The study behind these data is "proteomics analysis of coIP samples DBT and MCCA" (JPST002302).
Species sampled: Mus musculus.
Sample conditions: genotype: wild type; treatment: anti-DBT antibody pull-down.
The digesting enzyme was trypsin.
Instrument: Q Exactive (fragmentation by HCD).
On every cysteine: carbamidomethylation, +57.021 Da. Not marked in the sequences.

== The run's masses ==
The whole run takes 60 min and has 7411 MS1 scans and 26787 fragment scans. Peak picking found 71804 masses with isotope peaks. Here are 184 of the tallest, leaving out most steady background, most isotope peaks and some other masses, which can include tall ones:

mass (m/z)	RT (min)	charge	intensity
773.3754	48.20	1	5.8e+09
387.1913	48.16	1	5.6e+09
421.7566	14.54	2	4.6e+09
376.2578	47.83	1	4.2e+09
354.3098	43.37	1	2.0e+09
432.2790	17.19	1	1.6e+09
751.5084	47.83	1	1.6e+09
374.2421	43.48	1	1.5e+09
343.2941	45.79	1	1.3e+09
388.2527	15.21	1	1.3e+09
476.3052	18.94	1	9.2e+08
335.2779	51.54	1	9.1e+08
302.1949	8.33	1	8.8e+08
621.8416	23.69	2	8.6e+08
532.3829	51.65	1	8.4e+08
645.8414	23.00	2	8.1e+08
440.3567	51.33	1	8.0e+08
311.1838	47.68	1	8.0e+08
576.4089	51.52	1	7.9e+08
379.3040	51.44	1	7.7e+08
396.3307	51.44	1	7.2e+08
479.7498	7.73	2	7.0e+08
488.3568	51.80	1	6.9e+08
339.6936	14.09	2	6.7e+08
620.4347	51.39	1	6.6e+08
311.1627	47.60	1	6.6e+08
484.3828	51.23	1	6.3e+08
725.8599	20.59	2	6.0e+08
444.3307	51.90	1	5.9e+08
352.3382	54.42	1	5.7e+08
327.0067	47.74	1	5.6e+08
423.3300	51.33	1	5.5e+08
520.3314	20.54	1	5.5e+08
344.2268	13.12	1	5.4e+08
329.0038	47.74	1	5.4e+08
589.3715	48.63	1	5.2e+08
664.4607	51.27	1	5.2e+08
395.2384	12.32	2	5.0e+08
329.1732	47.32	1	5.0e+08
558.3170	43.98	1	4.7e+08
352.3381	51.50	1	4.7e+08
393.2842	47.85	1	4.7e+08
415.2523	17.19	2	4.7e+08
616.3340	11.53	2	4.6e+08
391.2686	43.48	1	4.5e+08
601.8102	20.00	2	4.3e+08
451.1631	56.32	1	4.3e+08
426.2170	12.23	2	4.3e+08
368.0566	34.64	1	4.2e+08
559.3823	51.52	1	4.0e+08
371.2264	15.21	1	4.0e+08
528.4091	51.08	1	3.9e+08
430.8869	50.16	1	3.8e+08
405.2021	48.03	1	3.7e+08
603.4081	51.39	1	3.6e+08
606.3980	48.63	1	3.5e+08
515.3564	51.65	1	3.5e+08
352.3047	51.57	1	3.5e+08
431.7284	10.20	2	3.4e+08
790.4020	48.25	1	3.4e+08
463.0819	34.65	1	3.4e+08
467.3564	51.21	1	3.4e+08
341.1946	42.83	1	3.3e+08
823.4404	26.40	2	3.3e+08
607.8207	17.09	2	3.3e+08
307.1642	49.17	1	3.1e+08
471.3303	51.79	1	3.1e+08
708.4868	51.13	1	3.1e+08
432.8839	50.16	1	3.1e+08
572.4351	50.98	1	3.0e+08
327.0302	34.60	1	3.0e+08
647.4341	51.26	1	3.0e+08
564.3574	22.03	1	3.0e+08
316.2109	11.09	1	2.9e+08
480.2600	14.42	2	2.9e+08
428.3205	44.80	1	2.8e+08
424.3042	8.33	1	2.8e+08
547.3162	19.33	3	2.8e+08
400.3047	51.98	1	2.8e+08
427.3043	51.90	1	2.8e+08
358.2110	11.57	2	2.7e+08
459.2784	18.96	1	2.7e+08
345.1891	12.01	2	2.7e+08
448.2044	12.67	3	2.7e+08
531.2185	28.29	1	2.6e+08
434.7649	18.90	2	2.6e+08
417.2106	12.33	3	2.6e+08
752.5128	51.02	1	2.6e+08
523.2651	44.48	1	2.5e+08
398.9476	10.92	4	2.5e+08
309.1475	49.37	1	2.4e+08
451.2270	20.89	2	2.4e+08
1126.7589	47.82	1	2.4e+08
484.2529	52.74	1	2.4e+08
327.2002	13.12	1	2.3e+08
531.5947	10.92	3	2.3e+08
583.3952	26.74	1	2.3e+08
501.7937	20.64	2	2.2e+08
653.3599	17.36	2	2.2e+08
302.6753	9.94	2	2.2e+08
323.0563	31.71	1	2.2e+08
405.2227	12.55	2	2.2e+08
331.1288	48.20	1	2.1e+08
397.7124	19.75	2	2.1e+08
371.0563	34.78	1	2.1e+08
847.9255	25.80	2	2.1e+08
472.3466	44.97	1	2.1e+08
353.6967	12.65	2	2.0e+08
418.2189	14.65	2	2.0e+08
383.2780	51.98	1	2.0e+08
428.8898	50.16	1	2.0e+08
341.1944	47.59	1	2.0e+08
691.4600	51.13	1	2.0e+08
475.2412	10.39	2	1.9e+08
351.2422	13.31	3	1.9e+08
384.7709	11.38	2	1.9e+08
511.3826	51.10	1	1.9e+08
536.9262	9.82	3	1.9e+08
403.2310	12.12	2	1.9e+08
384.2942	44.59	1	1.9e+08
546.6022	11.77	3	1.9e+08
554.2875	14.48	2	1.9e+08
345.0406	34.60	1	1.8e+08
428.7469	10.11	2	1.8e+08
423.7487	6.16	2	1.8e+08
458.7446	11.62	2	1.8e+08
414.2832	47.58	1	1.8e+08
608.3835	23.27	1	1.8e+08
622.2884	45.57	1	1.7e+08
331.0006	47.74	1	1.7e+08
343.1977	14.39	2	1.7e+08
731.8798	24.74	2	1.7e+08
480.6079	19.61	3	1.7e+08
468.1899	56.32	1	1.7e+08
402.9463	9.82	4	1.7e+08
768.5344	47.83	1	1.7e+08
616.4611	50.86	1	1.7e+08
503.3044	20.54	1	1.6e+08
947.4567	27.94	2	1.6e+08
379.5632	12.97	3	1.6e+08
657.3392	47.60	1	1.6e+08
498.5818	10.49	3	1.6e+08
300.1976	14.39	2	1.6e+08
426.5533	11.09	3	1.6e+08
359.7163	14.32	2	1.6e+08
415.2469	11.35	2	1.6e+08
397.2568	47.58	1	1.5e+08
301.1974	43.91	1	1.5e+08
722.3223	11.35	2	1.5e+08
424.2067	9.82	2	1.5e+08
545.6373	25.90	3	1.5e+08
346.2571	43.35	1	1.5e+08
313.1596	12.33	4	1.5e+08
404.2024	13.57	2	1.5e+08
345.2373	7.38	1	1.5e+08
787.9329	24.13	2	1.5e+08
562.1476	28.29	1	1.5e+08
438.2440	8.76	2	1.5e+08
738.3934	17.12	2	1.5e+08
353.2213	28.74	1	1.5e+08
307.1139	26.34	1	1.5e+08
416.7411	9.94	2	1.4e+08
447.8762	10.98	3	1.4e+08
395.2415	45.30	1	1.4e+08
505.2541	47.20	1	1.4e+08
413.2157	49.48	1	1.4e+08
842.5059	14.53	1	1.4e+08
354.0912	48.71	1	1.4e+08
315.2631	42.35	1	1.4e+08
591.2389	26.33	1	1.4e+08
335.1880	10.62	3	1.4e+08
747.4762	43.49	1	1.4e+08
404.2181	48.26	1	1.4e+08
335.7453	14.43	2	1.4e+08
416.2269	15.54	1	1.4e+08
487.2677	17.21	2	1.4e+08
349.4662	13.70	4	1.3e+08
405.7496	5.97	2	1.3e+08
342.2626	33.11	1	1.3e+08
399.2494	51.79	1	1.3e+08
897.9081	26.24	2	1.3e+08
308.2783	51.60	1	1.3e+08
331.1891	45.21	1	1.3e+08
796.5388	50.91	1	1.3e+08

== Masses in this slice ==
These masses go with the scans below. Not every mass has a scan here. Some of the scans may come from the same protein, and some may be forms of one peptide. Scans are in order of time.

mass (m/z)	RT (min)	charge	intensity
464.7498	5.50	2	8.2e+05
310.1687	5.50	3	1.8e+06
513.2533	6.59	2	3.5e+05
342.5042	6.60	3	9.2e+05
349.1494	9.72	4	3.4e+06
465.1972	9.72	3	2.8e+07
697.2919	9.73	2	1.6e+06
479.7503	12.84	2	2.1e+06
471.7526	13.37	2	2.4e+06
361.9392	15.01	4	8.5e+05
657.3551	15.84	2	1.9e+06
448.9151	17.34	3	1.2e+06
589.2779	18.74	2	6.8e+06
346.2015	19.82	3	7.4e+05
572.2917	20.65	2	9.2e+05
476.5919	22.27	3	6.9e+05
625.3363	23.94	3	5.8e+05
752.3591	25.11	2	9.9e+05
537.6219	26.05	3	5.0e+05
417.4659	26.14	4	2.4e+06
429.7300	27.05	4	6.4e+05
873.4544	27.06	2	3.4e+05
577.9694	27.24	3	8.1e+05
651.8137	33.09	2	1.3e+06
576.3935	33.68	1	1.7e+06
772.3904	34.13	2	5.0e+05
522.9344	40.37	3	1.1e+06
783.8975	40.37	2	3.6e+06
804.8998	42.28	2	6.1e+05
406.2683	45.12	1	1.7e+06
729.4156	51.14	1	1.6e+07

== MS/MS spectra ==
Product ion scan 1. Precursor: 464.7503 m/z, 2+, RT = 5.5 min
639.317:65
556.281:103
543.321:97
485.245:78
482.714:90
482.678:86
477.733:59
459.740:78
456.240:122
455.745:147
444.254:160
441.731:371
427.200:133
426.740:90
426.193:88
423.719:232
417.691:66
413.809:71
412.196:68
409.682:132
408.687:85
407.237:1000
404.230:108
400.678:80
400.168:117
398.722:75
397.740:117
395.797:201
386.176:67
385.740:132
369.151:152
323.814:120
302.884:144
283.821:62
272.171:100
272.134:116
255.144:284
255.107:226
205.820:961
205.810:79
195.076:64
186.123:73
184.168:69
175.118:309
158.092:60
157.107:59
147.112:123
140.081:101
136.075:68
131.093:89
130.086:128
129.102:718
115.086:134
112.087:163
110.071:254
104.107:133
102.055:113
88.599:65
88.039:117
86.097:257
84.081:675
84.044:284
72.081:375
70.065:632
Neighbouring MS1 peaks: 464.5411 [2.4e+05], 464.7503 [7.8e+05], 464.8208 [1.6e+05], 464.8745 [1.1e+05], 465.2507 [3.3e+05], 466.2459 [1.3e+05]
Candidate: DRNVATPR
Estimated confidence: 0.99
What each peak is: y7(2+) = 407.237, imm. P = 70.065, imm. V = 72.081, y1 = 175.118, y2-NH3 = 255.144, b2-NH3 = 255.107, imm. R-NH3 = 112.087, y4 = 444.254, b3-NH3 = 369.151, prec-H2O(2+) = 455.745, prec-NH3(2+) = 456.240, a1 = 88.039, b2 = 272.134, b5 = 556.281, y2 = 272.171, y5 = 543.321, b4 = 485.245, y7-NH3(2+) = 398.722, b3 = 386.176, b6-H2O = 639.317, y1-NH3 = 158.092, y1-H2O = 157.107

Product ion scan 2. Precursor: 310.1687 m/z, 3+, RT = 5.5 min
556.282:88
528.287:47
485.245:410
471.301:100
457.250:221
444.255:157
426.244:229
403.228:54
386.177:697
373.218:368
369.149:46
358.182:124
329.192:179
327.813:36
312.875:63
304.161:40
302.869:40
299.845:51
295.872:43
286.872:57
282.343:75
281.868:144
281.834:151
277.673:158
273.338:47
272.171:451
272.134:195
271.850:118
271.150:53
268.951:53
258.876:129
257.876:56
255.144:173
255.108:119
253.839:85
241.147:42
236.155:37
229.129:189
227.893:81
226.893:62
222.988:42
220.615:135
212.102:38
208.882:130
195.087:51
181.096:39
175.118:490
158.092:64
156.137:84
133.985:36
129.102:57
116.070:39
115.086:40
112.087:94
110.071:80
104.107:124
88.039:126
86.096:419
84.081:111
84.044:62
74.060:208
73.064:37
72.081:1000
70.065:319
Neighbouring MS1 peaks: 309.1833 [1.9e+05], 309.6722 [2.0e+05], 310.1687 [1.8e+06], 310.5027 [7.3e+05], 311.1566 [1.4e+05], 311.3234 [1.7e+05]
Same neutral mass as scan 1, at another charge and at about the same time. The peaks in common include that scan's b2, b3, b4, b5, y1, y2 and y4.
Candidate: DRNVATPR
Estimated confidence: 0.99
What each peak is: imm. V = 72.081, b3 = 386.177, y1 = 175.118, y2 = 272.171, b4 = 485.245, y3 = 373.218, imm. P = 70.065, y4-H2O = 426.244, a4 = 457.250, imm. T = 74.060, b2 = 272.134, y2-NH3 = 255.144, y4 = 444.255, a1 = 88.039, a3 = 358.182, b2-NH3 = 255.108, imm. R-NH3 = 112.087, b5 = 556.282, y1-NH3 = 158.092, int RN = 271.150, a5 = 528.287, b3-NH3 = 369.149

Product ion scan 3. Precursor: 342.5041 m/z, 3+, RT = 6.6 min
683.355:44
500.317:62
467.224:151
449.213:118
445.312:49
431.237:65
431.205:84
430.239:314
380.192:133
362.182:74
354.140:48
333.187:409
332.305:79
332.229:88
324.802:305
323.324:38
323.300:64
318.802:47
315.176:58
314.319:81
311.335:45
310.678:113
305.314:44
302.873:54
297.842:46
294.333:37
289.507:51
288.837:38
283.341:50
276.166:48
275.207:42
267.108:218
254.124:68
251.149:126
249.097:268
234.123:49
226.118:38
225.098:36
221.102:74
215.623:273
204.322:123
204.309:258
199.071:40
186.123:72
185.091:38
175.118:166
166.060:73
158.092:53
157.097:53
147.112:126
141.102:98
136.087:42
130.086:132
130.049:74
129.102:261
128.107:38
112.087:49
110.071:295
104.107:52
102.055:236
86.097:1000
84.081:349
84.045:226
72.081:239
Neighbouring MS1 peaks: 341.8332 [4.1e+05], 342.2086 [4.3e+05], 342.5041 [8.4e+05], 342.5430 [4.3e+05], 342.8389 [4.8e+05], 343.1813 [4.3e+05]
Candidate: EHLSEPGTR
Estimated confidence: 0.99
What each peak is: imm. L/I = 86.097, y3 = 333.187, y4 = 430.239, imm. H = 110.071, y4(2+) = 215.623, b2-H2O = 249.097, a1 = 102.055, imm. E-H2O = 84.045, b2 = 267.108, y1 = 175.118, b4 = 467.224, b3 = 380.192, int HL = 251.149, b4-H2O = 449.213, b3-H2O = 362.182, y3-H2O = 315.176, y1-NH3 = 158.092, imm. R-NH3 = 112.087, y2 = 276.166

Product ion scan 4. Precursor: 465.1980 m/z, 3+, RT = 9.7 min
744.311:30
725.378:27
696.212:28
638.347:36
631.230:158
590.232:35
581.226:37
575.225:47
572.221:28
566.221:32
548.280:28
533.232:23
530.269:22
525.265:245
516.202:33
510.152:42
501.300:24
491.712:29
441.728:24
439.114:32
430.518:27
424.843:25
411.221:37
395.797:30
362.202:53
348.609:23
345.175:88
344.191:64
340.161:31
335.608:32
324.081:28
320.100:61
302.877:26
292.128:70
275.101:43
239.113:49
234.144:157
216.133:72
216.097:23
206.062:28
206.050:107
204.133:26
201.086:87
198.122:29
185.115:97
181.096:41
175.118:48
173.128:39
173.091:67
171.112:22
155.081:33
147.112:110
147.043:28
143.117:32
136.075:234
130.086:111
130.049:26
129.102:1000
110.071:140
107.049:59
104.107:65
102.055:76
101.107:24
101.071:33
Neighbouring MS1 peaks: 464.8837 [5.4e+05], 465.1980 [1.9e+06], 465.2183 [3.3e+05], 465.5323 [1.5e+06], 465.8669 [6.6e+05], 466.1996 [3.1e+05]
Candidate: SKAEAESLYQSK plus an iron(III) ion in place of three protons (+52.911 Da), site not determined
Estimated confidence: 0.90
What each peak is: y1-H2O = 129.102, y4 = 525.265, imm. Y = 136.075, y2 = 234.144, y1-NH3 = 130.086, y1 = 147.112, y3-NH3 = 345.175, imm. E = 102.055, b2 = 216.133, y3-NH3(2+) = 173.091, y3-H2O = 344.191, y3 = 362.202, y5 = 638.347, imm. Q = 101.071, b2-H2O = 198.122, y6 = 725.378, imm. K = 101.107

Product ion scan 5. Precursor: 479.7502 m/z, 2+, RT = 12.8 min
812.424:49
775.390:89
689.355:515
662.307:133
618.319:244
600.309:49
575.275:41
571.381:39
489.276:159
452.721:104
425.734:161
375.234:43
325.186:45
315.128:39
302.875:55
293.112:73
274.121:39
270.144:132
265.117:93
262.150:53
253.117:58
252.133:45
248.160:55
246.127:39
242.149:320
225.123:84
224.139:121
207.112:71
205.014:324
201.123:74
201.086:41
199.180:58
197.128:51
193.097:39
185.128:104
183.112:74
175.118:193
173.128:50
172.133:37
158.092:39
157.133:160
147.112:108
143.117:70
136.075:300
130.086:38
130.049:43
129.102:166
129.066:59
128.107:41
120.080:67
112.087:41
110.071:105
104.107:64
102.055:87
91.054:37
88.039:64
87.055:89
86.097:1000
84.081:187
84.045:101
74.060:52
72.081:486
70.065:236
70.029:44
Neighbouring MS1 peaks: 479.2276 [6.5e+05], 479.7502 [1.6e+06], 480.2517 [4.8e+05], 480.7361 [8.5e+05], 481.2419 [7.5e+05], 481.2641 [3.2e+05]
Candidate: [+42.0106]-NLAENISR
Estimated confidence: 0.60
What each peak is: imm. L/I = 86.097, y6 = 689.355, a2 = 242.149, y5 = 618.319, y1 = 175.118, y4 = 489.276, b2 = 270.144, imm. E-H2O = 84.045, imm. N = 87.055, imm. E = 102.055, a1 = 129.066, b2-NH3 = 253.117, y2 = 262.150, y5-H2O = 600.309, b2-H2O = 252.133, y3 = 375.234, imm. R-NH3 = 112.087, y1-NH3 = 158.092, int AEN = 315.128

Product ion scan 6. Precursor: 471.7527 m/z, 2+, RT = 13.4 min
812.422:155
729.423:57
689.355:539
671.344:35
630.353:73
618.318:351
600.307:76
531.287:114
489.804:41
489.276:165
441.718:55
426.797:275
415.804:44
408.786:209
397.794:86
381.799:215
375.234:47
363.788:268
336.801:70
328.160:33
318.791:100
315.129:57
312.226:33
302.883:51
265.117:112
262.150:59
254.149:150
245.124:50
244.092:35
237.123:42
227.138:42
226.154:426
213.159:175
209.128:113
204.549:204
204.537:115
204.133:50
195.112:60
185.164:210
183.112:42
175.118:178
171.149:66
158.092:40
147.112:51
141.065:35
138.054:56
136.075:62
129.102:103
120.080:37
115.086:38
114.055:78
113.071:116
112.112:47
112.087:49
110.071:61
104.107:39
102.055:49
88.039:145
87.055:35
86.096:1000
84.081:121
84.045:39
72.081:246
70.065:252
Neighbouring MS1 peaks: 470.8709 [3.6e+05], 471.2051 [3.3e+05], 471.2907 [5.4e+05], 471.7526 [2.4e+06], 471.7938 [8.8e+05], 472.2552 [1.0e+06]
Candidate: [+26.0157]-NLAENISR
Estimated confidence: 0.80
What each peak is: imm. L/I = 86.096, y6 = 689.355, a2 = 226.154, y5 = 618.318, y1 = 175.118, y4 = 489.276, b2 = 254.149, a1 = 113.071, y5-H2O = 600.307, y2 = 262.150, int AEN = 315.129, y2-NH3 = 245.124, imm. E = 102.055, imm. R-NH3 = 112.087, y3 = 375.234, b2-NH3 = 237.123, y1-NH3 = 158.092, imm. E-H2O = 84.045, b1 = 141.065, int EN = 244.092, imm. N = 87.055, y6-H2O = 671.344

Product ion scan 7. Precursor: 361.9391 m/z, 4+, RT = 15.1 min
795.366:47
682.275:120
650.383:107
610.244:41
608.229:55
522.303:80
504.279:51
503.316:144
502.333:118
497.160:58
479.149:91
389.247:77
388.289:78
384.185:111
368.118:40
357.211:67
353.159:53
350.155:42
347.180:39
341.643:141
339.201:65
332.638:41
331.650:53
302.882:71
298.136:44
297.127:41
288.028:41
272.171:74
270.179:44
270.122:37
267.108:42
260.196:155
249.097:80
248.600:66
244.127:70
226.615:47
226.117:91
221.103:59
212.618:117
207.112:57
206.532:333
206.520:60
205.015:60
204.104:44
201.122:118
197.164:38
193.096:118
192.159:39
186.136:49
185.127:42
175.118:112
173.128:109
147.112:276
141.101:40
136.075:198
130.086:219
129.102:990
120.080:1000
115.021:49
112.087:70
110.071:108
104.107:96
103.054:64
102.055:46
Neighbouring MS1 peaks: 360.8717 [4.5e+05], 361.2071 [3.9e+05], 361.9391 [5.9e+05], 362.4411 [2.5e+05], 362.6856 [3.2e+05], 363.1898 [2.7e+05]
Candidate: GKEHDDIFDKLK
Estimated confidence: 0.99
What each peak is: imm. F = 120.080, y1-H2O = 129.102, y1 = 147.112, y1-NH3 = 130.086, y2 = 260.196, y4 = 503.316, b6(2+) = 341.643, b6 = 682.275, imm. H = 110.071, y5 = 650.383, y3 = 388.289, int DKL = 357.211, int EHDD = 497.160, b9(3+) = 353.159, int IFDK = 504.279, y3-NH3(2+) = 186.136, b4(2+) = 226.615, b7 = 795.366, imm. E = 102.055, b3-NH3 = 298.136, b6-H2O(2+) = 332.638, int HDD = 368.118

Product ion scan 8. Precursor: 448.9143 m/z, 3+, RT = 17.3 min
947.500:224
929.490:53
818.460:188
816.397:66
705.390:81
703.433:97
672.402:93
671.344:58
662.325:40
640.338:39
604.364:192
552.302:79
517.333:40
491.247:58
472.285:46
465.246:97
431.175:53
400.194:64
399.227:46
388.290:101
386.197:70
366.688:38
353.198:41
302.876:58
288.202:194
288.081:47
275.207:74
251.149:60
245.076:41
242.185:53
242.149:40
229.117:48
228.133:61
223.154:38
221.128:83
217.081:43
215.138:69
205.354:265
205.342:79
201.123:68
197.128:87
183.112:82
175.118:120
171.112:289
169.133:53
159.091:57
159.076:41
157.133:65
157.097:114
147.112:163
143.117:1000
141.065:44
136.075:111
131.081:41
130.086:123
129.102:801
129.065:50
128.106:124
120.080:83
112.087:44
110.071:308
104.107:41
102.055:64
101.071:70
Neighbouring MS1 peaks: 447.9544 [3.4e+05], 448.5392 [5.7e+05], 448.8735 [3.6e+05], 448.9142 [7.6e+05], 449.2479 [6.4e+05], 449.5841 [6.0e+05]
Candidate: GLAGVEN[+0.9840]VSELKK
Estimated confidence: 0.99
What each peak is: a2 = 143.117, y1-H2O = 129.102, b2 = 171.112, y8 = 947.500, y5 = 604.364, y7 = 818.460, y1 = 147.112, y1-NH3 = 130.086, y3 = 388.290, y6 = 703.433, y8-H2O(2+) = 465.246, y10(2+) = 552.302, y2 = 275.207, imm. E = 102.055, int AGV = 228.133, int EN[+0.9840]VS = 431.175, y8-H2O = 929.490, y4 = 517.333, b3 = 242.149

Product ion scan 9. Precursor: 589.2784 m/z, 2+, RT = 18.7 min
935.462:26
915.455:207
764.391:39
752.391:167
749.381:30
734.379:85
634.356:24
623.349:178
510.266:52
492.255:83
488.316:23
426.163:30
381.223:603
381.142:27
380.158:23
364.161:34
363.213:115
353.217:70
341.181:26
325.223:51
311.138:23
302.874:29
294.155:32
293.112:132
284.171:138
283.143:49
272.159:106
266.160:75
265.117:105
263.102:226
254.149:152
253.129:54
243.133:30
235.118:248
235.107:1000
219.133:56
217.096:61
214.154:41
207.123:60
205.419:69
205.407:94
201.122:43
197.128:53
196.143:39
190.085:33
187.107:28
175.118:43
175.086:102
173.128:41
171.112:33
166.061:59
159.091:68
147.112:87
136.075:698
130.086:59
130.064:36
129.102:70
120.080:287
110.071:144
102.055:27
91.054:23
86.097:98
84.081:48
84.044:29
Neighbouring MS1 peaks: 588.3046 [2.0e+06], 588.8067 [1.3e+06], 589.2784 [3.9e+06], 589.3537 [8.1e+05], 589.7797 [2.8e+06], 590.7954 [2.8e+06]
Candidate: DFYELEPHK
Estimated confidence: 0.99
What each peak is: a2 = 235.107, imm. Y = 136.075, y3 = 381.223, imm. F = 120.080, int PH = 235.118, b2 = 263.102, y7 = 915.455, y5 = 623.349, y6 = 752.391, imm. H = 110.071, y2 = 284.171, int YE = 293.112, y3-H2O = 363.213, int YE-CO = 265.117, imm. L/I = 86.097, y1 = 147.112, y6-H2O = 734.379, y4-H2O = 492.255, y2-H2O = 266.160, y1-H2O = 129.102, int PH-CO = 207.123, y1-NH3 = 130.086, y4 = 510.266, int FY-CO = 283.143, imm. K-NH3 = 84.081, int EPH = 364.161, int EL = 243.133, b3 = 426.163, imm. E-H2O = 84.044, imm. E = 102.055, int FY = 311.138

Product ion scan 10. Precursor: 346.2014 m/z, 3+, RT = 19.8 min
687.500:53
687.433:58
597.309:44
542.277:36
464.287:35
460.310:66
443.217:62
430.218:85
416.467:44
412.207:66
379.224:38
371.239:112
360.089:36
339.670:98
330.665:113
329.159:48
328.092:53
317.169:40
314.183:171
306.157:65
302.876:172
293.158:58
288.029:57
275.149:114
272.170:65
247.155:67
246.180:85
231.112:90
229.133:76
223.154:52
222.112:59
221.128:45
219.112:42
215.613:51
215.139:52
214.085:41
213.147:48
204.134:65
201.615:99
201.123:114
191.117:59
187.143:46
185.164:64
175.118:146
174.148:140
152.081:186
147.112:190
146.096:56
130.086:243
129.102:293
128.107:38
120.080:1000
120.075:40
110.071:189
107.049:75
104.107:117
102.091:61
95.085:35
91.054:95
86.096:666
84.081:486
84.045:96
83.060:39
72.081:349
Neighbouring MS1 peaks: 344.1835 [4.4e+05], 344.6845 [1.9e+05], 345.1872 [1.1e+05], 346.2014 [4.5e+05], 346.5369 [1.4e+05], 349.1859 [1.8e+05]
Candidate: [+42.0106]-HLHFTLVK
Estimated confidence: 0.75
What each peak is: imm. F = 120.080, imm. L/I = 86.096, imm. K-NH3 = 84.081, imm. V = 72.081, y1-H2O = 129.102, y1-NH3 = 130.086, y1 = 147.112, imm. H = 110.071, a1 = 152.081, b2-H2O = 275.149, b5-H2O(2+) = 330.665, b5(2+) = 339.670, y2 = 246.180, b3 = 430.218, b3-H2O = 412.207, y4 = 460.310, b2 = 293.158, int TL = 215.139, b3(2+) = 215.613, int TL-CO = 187.143

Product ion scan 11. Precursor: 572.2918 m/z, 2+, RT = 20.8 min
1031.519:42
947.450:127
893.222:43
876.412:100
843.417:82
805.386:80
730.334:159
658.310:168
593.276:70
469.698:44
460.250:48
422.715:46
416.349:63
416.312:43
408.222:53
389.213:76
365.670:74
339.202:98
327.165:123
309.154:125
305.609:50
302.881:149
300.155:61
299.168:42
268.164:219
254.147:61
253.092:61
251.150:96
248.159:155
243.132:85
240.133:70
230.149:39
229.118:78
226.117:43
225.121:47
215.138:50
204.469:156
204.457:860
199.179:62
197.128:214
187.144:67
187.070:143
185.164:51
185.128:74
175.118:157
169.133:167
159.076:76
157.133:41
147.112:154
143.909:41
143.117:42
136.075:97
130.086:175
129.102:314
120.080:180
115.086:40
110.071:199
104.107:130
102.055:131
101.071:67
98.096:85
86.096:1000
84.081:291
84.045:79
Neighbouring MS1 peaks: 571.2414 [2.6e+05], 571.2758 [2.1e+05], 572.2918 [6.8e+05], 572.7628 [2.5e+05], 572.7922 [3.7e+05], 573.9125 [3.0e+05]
Candidate: [+26.0157]-VAAAFPGDVDR
Estimated confidence: 0.85
What each peak is: b3 = 268.164, b2 = 197.128, imm. F = 120.080, y6 = 658.310, a2 = 169.133, y1 = 175.118, y9 = 947.450, y8 = 876.412, b4 = 339.202, a1 = 98.096, y7 = 805.386, y3 = 389.213

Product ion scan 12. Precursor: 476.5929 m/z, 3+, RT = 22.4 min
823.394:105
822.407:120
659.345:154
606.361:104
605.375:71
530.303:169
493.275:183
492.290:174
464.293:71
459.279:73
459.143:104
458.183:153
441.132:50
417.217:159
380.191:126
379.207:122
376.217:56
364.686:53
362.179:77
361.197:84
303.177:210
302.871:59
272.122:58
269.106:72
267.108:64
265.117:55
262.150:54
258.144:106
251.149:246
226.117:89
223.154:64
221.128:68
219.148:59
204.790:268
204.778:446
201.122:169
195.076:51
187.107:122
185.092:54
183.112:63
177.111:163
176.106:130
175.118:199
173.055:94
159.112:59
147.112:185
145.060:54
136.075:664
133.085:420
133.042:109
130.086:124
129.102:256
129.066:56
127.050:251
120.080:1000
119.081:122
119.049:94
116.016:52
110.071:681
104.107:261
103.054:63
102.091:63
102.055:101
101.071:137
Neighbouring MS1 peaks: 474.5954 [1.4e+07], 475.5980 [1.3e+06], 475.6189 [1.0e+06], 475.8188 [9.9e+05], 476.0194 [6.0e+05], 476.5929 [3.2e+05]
Candidate: HLQIIYEINQR selected as M+1
Estimated confidence: 0.50
Competing matches: HLQ[+0.9840]IIYEINQR (prob. 0.30)
What each peak is (top candidate): imm. H = 110.071, imm. Y = 136.075, b2 = 251.149, y2 = 303.177, y1 = 175.118, b4 = 492.290, y4 = 530.303, y3 = 417.217, y5 = 659.345, imm. Q = 101.071, b3 = 379.207, y6 = 822.407, imm. E = 102.055, b3-H2O = 361.197, b3-NH3 = 362.179, b5 = 605.375, a4 = 464.293, a2 = 223.154

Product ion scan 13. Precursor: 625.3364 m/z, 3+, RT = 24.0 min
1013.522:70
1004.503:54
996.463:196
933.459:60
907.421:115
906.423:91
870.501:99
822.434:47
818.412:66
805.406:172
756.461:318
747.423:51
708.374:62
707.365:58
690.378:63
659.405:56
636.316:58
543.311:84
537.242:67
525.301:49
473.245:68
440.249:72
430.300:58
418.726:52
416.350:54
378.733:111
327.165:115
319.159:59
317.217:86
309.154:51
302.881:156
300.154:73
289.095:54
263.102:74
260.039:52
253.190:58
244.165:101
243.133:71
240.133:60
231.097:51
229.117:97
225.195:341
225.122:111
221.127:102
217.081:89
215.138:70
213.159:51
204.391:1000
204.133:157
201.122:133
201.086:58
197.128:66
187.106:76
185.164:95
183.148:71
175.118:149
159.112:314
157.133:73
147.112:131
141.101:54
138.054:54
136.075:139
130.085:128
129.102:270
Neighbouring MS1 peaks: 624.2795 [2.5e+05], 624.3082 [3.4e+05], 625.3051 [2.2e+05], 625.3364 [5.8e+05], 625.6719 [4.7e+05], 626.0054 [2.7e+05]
Candidate: KEALTFDQANPTQILGK
Estimated confidence: 0.99
What each peak is: y7 = 756.461, y3(2+) = 159.112, y1-H2O = 129.102, b7 = 805.406, y2 = 204.133, y1 = 147.112, y1-NH3 = 130.085, int PTQ = 327.165, y7(2+) = 378.733, y8 = 870.501, y3 = 317.217, b5 = 543.311, y2-NH3 = 187.106, int PTQI = 440.249, b6 = 690.378, b2-H2O = 240.133, b8 = 933.459, y4 = 430.300, y6 = 659.405, b9 = 1004.503, int PTQ-H2O = 309.154, b5-H2O = 525.301

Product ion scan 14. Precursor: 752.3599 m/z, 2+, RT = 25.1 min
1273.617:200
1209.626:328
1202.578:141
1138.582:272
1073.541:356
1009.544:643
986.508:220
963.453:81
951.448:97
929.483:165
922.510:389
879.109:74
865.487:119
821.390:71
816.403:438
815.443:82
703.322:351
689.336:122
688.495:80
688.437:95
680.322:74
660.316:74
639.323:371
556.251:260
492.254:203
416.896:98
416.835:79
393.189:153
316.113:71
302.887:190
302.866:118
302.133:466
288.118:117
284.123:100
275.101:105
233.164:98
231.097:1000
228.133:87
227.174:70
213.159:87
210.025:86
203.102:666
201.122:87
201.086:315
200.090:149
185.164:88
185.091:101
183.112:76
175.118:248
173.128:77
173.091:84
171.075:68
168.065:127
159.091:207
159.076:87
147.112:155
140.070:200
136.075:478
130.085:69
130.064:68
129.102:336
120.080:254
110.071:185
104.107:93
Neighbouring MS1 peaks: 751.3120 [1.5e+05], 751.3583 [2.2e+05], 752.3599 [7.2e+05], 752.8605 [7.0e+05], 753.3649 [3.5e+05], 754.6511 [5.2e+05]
Candidate: TEAESGLLFYM[+15.9949]AR
Estimated confidence: 0.99
What each peak is: b2 = 231.097, a2 = 203.102, y9-CH4SO = 1009.544, imm. Y = 136.075, b3 = 302.133, y6 = 816.403, y8-CH4SO = 922.510, y5-CH4SO = 639.323, y9 = 1073.541, y5 = 703.322, y11-CH4SO = 1209.626, int EA = 201.086, y10-CH4SO = 1138.582, y4 = 556.251, imm. F = 120.080, y1 = 175.118, y8 = 986.508, y4-CH4SO = 492.254, y11 = 1273.617, y7 = 929.483, y3 = 393.189, y10 = 1202.578, y7-CH4SO = 865.487, int AES = 288.118, b3-H2O = 284.123, int EA-CO = 173.091, int LL = 227.174

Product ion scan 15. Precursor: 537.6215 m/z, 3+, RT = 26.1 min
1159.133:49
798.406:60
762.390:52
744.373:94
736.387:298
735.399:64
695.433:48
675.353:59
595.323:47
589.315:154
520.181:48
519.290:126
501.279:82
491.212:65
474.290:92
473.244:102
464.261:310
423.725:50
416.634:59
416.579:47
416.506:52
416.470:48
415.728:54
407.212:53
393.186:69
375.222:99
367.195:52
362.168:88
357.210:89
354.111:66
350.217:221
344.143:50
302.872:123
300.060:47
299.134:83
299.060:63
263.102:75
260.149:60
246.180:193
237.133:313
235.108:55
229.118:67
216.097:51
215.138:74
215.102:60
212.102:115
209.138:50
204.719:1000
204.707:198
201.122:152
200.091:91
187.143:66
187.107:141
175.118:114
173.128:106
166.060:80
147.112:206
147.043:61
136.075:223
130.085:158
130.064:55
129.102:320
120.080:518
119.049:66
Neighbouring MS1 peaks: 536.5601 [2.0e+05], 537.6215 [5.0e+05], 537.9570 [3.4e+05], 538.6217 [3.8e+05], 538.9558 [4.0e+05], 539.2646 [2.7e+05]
Candidate: VHINPNSLFDVQ[+0.9840]VK
Estimated confidence: 0.99
What each peak is: imm. F = 120.080, y1-H2O = 129.102, b2 = 237.133, b4 = 464.261, y6 = 736.387, b3 = 350.217, y1 = 147.112, y2 = 246.180, y1-NH3 = 130.085, y5 = 589.315, y3 = 375.222, b7-H2O = 744.373, y4 = 474.290, y3-H2O = 357.210, int FDV = 362.168, int PNS = 299.134, int FDVQ[+0.9840] = 491.212, b6 = 675.353, b7 = 762.390, a2 = 209.138, int DVQ[+0.9840] = 344.143

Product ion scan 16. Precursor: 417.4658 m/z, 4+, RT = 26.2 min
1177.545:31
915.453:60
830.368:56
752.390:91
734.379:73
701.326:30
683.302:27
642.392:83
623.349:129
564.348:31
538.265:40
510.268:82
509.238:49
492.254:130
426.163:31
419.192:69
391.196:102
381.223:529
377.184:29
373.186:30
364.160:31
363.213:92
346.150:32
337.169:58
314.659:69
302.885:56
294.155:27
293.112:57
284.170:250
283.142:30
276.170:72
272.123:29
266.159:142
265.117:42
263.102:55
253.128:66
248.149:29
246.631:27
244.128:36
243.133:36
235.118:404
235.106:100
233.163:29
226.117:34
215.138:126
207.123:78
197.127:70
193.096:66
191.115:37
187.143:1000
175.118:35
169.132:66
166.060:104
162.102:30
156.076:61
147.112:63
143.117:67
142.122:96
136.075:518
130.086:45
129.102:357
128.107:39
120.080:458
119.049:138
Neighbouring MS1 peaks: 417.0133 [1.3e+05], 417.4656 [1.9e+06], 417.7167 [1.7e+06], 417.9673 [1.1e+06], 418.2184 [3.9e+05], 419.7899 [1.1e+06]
Against scan 9, this peptide measures about 489.29 Da heavier. Recurring here: that scan's y1, y2, y3, y4 and y5. Shifted by that mass: that scan's b2 to 752.390 (b6 here), b3 to 915.453 (b7 here).
Candidate: TIFKDFYELEPHK
Estimated confidence: 0.99
What each peak is: a2 = 187.143, y3 = 381.223, imm. Y = 136.075, imm. F = 120.080, int PH = 235.118, y1-H2O = 129.102, y2 = 284.170, y2-H2O = 266.159, y4-H2O = 492.254, y5 = 623.349, b2 = 215.138, int FKD = 391.196, int DF-CO = 235.106, y3-H2O = 363.213, b6 = 752.390, y4 = 510.268, int PH-CO = 207.123, b6-H2O = 734.379, int FK = 276.170, b2-H2O = 197.127, y1 = 147.112, b7 = 915.453, int YE = 293.112, int DF = 263.102, y1-NH3 = 130.086, int YE-CO = 265.117, int FKDF = 538.265, y3(2+) = 191.115, int EL = 243.133, int KD = 244.128, int EPH-H2O = 346.150, y9 = 1177.545, int EPH = 364.160, int DFY = 426.163, y4-H2O(2+) = 246.631

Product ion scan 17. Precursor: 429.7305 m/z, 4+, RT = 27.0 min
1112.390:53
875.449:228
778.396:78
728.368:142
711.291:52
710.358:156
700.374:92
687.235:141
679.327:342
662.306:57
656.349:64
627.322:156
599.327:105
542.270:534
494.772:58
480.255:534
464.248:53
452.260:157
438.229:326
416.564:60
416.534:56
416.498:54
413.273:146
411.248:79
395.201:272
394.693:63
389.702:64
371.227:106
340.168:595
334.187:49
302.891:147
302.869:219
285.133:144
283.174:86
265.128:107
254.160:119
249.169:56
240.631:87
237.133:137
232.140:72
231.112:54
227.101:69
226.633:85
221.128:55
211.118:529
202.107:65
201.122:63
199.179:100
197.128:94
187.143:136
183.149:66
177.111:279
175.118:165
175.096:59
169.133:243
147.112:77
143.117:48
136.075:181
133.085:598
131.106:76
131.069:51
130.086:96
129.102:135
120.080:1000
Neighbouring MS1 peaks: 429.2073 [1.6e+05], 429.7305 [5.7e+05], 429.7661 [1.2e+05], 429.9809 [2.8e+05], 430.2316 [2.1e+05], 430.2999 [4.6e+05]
Candidate: [+26.0157]-ARPEFTLPVHFYGR
Estimated confidence: 0.85
What each peak is: imm. F = 120.080, y5(2+) = 340.168, b4 = 480.255, y4 = 542.270, y5 = 679.327, y7(2+) = 438.229, y3 = 395.201, int PV-CO = 169.133, y7 = 875.449, imm. Y = 136.075, y1 = 175.118, a4 = 452.260, b6-H2O = 710.358, b5 = 627.322, int HF = 285.133, b6 = 728.368, b2-NH3 = 237.133, b2 = 254.160, a5 = 599.327, int PV = 197.128, a6 = 700.374, b4(2+) = 240.631, y6 = 778.396, y2 = 232.140, int PE = 227.101, y6(2+) = 389.702, y8(2+) = 494.772, y5-NH3 = 662.306, b3-NH3 = 334.187

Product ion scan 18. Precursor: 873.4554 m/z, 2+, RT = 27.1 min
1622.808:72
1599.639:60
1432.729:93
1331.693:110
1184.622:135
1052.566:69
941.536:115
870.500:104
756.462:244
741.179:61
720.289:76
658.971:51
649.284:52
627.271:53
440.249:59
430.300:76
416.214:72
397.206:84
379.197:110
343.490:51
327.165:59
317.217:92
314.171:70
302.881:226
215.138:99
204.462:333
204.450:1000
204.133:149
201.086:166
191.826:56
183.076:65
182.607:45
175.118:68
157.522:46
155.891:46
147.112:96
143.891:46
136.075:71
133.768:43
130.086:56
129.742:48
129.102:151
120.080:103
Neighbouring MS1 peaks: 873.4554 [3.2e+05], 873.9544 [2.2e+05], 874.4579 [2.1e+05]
Relative to scan 13, the neutral mass is about 128.09 Da lighter. Recurring here: that scan's y1, y2, y3, y4, y7 and y8.
Candidate: EALTFDQANPTQILGK
Estimated confidence: 0.99
What each peak is: y7 = 756.462, b2 = 201.086, y1-H2O = 129.102, y2 = 204.133, y11 = 1184.622, y9 = 941.536, y12 = 1331.693, y8 = 870.500, imm. F = 120.080, y1 = 147.112, y13 = 1432.729, y3 = 317.217, b4-H2O = 397.206, y4 = 430.300, b3 = 314.171, y10-NH3 = 1052.566, b2-H2O = 183.076, int PTQ = 327.165, int PTQI = 440.249, y1-NH3 = 130.086

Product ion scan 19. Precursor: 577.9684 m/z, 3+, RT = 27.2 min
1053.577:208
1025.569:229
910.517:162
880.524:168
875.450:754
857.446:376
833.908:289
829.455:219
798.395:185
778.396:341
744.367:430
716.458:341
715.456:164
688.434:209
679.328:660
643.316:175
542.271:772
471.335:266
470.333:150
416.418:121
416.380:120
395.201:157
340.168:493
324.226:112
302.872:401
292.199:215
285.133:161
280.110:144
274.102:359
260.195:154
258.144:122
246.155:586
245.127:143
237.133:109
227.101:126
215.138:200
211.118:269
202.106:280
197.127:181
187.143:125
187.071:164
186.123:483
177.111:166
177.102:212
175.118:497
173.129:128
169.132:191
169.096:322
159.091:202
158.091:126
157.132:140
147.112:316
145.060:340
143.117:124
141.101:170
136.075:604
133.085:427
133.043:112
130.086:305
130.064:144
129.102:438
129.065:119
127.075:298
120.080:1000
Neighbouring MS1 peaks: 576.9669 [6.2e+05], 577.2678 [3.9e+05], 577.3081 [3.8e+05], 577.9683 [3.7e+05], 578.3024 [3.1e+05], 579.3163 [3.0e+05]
Candidate: unidentified

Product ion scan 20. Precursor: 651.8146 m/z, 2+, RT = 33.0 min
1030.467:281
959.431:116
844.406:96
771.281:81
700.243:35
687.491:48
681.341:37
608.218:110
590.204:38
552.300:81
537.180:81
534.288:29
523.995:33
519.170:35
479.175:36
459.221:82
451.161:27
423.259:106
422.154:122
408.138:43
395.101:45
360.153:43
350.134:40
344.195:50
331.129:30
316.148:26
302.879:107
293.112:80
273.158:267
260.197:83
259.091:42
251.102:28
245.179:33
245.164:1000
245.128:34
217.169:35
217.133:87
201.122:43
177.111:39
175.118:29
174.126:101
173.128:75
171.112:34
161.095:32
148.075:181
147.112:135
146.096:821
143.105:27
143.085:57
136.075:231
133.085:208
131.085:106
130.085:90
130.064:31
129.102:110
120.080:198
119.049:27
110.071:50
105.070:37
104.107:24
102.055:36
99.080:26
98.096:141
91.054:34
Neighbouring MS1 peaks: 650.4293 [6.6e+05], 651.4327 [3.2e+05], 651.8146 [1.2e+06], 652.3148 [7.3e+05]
Candidate: [+26.0157]-VFADYEEYIK
Estimated confidence: 0.85
What each peak is: a2 = 245.164, y8 = 1030.467, b2 = 273.158, imm. Y = 136.075, imm. F = 120.080, a1 = 98.096, y1 = 147.112, int YEE = 422.154, y7 = 959.431, y1-H2O = 129.102, y3 = 423.259, y6 = 844.406, y1-NH3 = 130.085, y2 = 260.197, b4 = 459.221, y4 = 552.300, int DYEE = 537.180, int YE = 293.112, b3 = 344.195, int DYE = 408.138, int EE = 259.091, int ADY = 350.134, y5 = 681.341, int ADYE = 479.175, imm. E = 102.055, y4-H2O = 534.288

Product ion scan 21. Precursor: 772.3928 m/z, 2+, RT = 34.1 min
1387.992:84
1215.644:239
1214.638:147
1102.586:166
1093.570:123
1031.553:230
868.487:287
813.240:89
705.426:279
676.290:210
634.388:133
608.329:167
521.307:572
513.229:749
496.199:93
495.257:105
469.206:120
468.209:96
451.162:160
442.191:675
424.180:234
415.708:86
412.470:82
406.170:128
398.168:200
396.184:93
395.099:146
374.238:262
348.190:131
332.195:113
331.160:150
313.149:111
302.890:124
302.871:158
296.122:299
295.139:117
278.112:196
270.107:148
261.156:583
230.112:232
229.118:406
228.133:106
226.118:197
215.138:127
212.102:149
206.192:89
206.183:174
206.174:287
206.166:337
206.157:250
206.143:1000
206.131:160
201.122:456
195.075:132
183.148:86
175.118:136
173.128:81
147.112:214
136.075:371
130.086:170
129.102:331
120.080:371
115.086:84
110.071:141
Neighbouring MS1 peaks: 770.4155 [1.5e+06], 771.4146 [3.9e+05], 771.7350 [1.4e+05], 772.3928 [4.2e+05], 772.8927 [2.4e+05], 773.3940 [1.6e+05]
Candidate: [-17.0265]-QTTQAYYAIFLNK
Estimated confidence: 0.99
What each peak is: b5 = 513.229, b4 = 442.191, y2 = 261.156, y4 = 521.307, imm. Y = 136.075, imm. F = 120.080, y1-H2O = 129.102, b3-H2O = 296.122, y7 = 868.487, y6 = 705.426, y3 = 374.238, b4-H2O = 424.180, int TQ = 230.112, y8 = 1031.553, y1 = 147.112, b6 = 676.290, int AYY = 398.168, y1-NH3 = 130.086, y9 = 1102.586, int TTQ = 331.160, int TQ-H2O = 212.102, y5 = 634.388, b2-H2O = 195.075, int YAI = 348.190, int AYYA = 469.206, int AIF = 332.195, int TTQ-H2O = 313.149, int LN = 228.133, int YAIF = 495.257, b5-NH3 = 496.199

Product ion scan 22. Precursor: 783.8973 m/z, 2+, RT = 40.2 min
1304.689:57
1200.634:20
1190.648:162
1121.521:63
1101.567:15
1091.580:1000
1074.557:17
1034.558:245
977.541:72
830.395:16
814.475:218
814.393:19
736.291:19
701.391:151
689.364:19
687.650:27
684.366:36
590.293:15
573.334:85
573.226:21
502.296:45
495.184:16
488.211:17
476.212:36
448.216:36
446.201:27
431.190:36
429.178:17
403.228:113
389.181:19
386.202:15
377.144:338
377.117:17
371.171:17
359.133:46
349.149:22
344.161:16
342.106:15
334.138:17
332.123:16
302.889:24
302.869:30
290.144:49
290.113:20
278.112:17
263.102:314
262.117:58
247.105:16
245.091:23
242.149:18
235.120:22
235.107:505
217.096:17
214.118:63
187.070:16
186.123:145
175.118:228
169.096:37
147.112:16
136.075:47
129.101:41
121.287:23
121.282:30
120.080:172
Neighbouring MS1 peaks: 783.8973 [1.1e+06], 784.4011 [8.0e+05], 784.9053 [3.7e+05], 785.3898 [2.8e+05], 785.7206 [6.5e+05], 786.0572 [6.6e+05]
Candidate: DFNVGGYIQAVLDR
Estimated confidence: 0.99
What each peak is: y10 = 1091.580, a2 = 235.107, b3 = 377.144, b2 = 263.102, y9 = 1034.558, y1 = 175.118, y7 = 814.475, imm. F = 120.080, y11 = 1190.648, y6 = 701.391, int NV-CO = 186.123, y3 = 403.228, y5 = 573.334, y8 = 977.541, int NV = 214.118, int FN = 262.117, y12 = 1304.689, y2 = 290.144, imm. Y = 136.075, b3-H2O = 359.133, y4 = 502.296, a4 = 448.216, y6-NH3 = 684.366, b4 = 476.212, b2-H2O = 245.091, a3 = 349.149, b6-NH3 = 573.226, b7-NH3 = 736.291, int IQ = 242.149, int GGY = 278.112, y10-NH3 = 1074.557, y3-NH3 = 386.202

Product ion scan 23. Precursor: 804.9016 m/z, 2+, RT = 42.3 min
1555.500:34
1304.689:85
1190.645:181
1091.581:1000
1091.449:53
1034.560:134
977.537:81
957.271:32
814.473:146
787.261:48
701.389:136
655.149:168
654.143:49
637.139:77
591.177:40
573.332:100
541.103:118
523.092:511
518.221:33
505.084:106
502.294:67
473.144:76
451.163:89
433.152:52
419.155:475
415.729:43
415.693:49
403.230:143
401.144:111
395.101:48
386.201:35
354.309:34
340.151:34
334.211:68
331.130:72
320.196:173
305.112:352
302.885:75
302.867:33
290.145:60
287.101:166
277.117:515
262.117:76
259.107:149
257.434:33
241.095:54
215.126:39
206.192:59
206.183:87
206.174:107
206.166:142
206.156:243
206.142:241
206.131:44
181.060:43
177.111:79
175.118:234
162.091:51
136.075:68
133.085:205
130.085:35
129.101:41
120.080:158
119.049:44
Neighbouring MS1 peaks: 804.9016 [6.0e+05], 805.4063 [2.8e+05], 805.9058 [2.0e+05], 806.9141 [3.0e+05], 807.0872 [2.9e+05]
Relative to scan 22, the neutral mass is about 42.01 Da heavier. Recurring here: that scan's y5, y6, y7, y8, y9, y10, y11 and y12. Shifted by that mass: that scan's b2 to 305.112, b3 to 419.155, b4 to 518.221.
Candidate: [+42.0106]-DFNVGGYIQAVLDR
Estimated confidence: 0.75
What each peak is: y10 = 1091.581, a2 = 277.117, b3 = 419.155, b2 = 305.112, y1 = 175.118, y11 = 1190.645, b2-H2O = 287.101, imm. F = 120.080, y7 = 814.473, y3 = 403.230, y6 = 701.389, y9 = 1034.560, b3-H2O = 401.144, y5 = 573.332, y12 = 1304.689, y8 = 977.537, int FN = 262.117, imm. Y = 136.075, y4 = 502.294, y2 = 290.145, y3-NH3 = 386.201, b4 = 518.221

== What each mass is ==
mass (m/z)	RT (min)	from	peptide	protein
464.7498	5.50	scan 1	DRNVATPR	Pygm (or a close relative)
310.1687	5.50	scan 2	DRNVATPR	Pygm (or a close relative)
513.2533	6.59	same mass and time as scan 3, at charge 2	EHLSEPGTR	Plaa
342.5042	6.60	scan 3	EHLSEPGTR	Plaa
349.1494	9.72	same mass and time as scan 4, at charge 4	SKAEAESLYQSK, carrying an iron(III) ion in place of three protons (+52.911 Da) at an undetermined site	KRT1 of Homo sapiens (or a close relative), a contaminant
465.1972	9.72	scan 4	SKAEAESLYQSK and an iron(III) ion in place of three protons (+52.911 Da), position not fixed by the fragments	KRT1 of Homo sapiens (or a close relative), a contaminant
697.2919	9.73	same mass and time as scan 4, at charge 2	SKAEAESLYQSK with an iron(III) ion in place of three protons (+52.911 Da); the site is not settled	KRT1 of Homo sapiens (or a close relative), a contaminant
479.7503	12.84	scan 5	[+42.0106]-NLAENISR (uncertain)	Pygm (or a close relative), if the peptide is right
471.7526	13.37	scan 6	[+26.0157]-NLAENISR (uncertain)	Pygm (or a close relative), if the peptide is right
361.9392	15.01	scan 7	GKEHDDIFDKLK	Opa1
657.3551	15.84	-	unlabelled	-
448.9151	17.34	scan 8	GLAGVEN[+0.9840]VSELKK	Pygm
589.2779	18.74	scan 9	DFYELEPHK	Pygm
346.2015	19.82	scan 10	[+42.0106]-HLHFTLVK (uncertain)	Pygm (or a close relative), if the peptide is right
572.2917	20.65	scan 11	[+26.0157]-VAAAFPGDVDR	Pygm
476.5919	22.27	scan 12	HLQIIYEINQR selected as M+1 (uncertain)	Pygm
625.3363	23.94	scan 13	KEALTFDQANPTQILGK	Plaa
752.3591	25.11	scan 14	TEAESGLLFYM[+15.9949]AR	Lama2
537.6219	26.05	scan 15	VHINPNSLFDVQ[+0.9840]VK	Pygm
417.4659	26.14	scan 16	TIFKDFYELEPHK	Pygm
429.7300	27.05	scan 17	[+26.0157]-ARPEFTLPVHFYGR	Pygm
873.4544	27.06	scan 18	EALTFDQANPTQILGK	Plaa
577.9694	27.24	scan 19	unlabelled	-
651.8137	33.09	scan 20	[+26.0157]-VFADYEEYIK	Pygm
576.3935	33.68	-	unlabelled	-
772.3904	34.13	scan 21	[-17.0265]-QTTQAYYAIFLNK	Lama2
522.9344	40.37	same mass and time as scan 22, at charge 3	DFNVGGYIQAVLDR	Pygm
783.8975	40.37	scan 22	DFNVGGYIQAVLDR	Pygm
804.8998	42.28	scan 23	[+42.0106]-DFNVGGYIQAVLDR (uncertain)	Pygm, if the peptide is right
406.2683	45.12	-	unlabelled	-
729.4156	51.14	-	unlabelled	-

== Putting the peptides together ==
- Scans 1, 2, 8, 9, 11, 12, 15, 16, 17, 20 and 22: 10 peptides of Glycogen phosphorylase, muscle form (Pygm, Q9WUB3). These scans cover residues 18-30, 43-50, 193-206, 257-270, 400-410, 415-425, 467-479, 556-569 and 774-783 of its 842 residues. 1 of the peptides could also come from a close relative. Scans 5, 6, 10 and 23 may belong here too.
- Scans 3, 13 and 18: 3 peptides of Phospholipase A-2-activating protein (Plaa, P27612). These scans cover residues 341-349 and 538-554 of its 794 residues.
- Scans 14 and 21: 2 peptides of Laminin subunit alpha-2 (Lama2, Q60675). These scans cover residues 2576-2588 and 2791-2803 of its 3118 residues.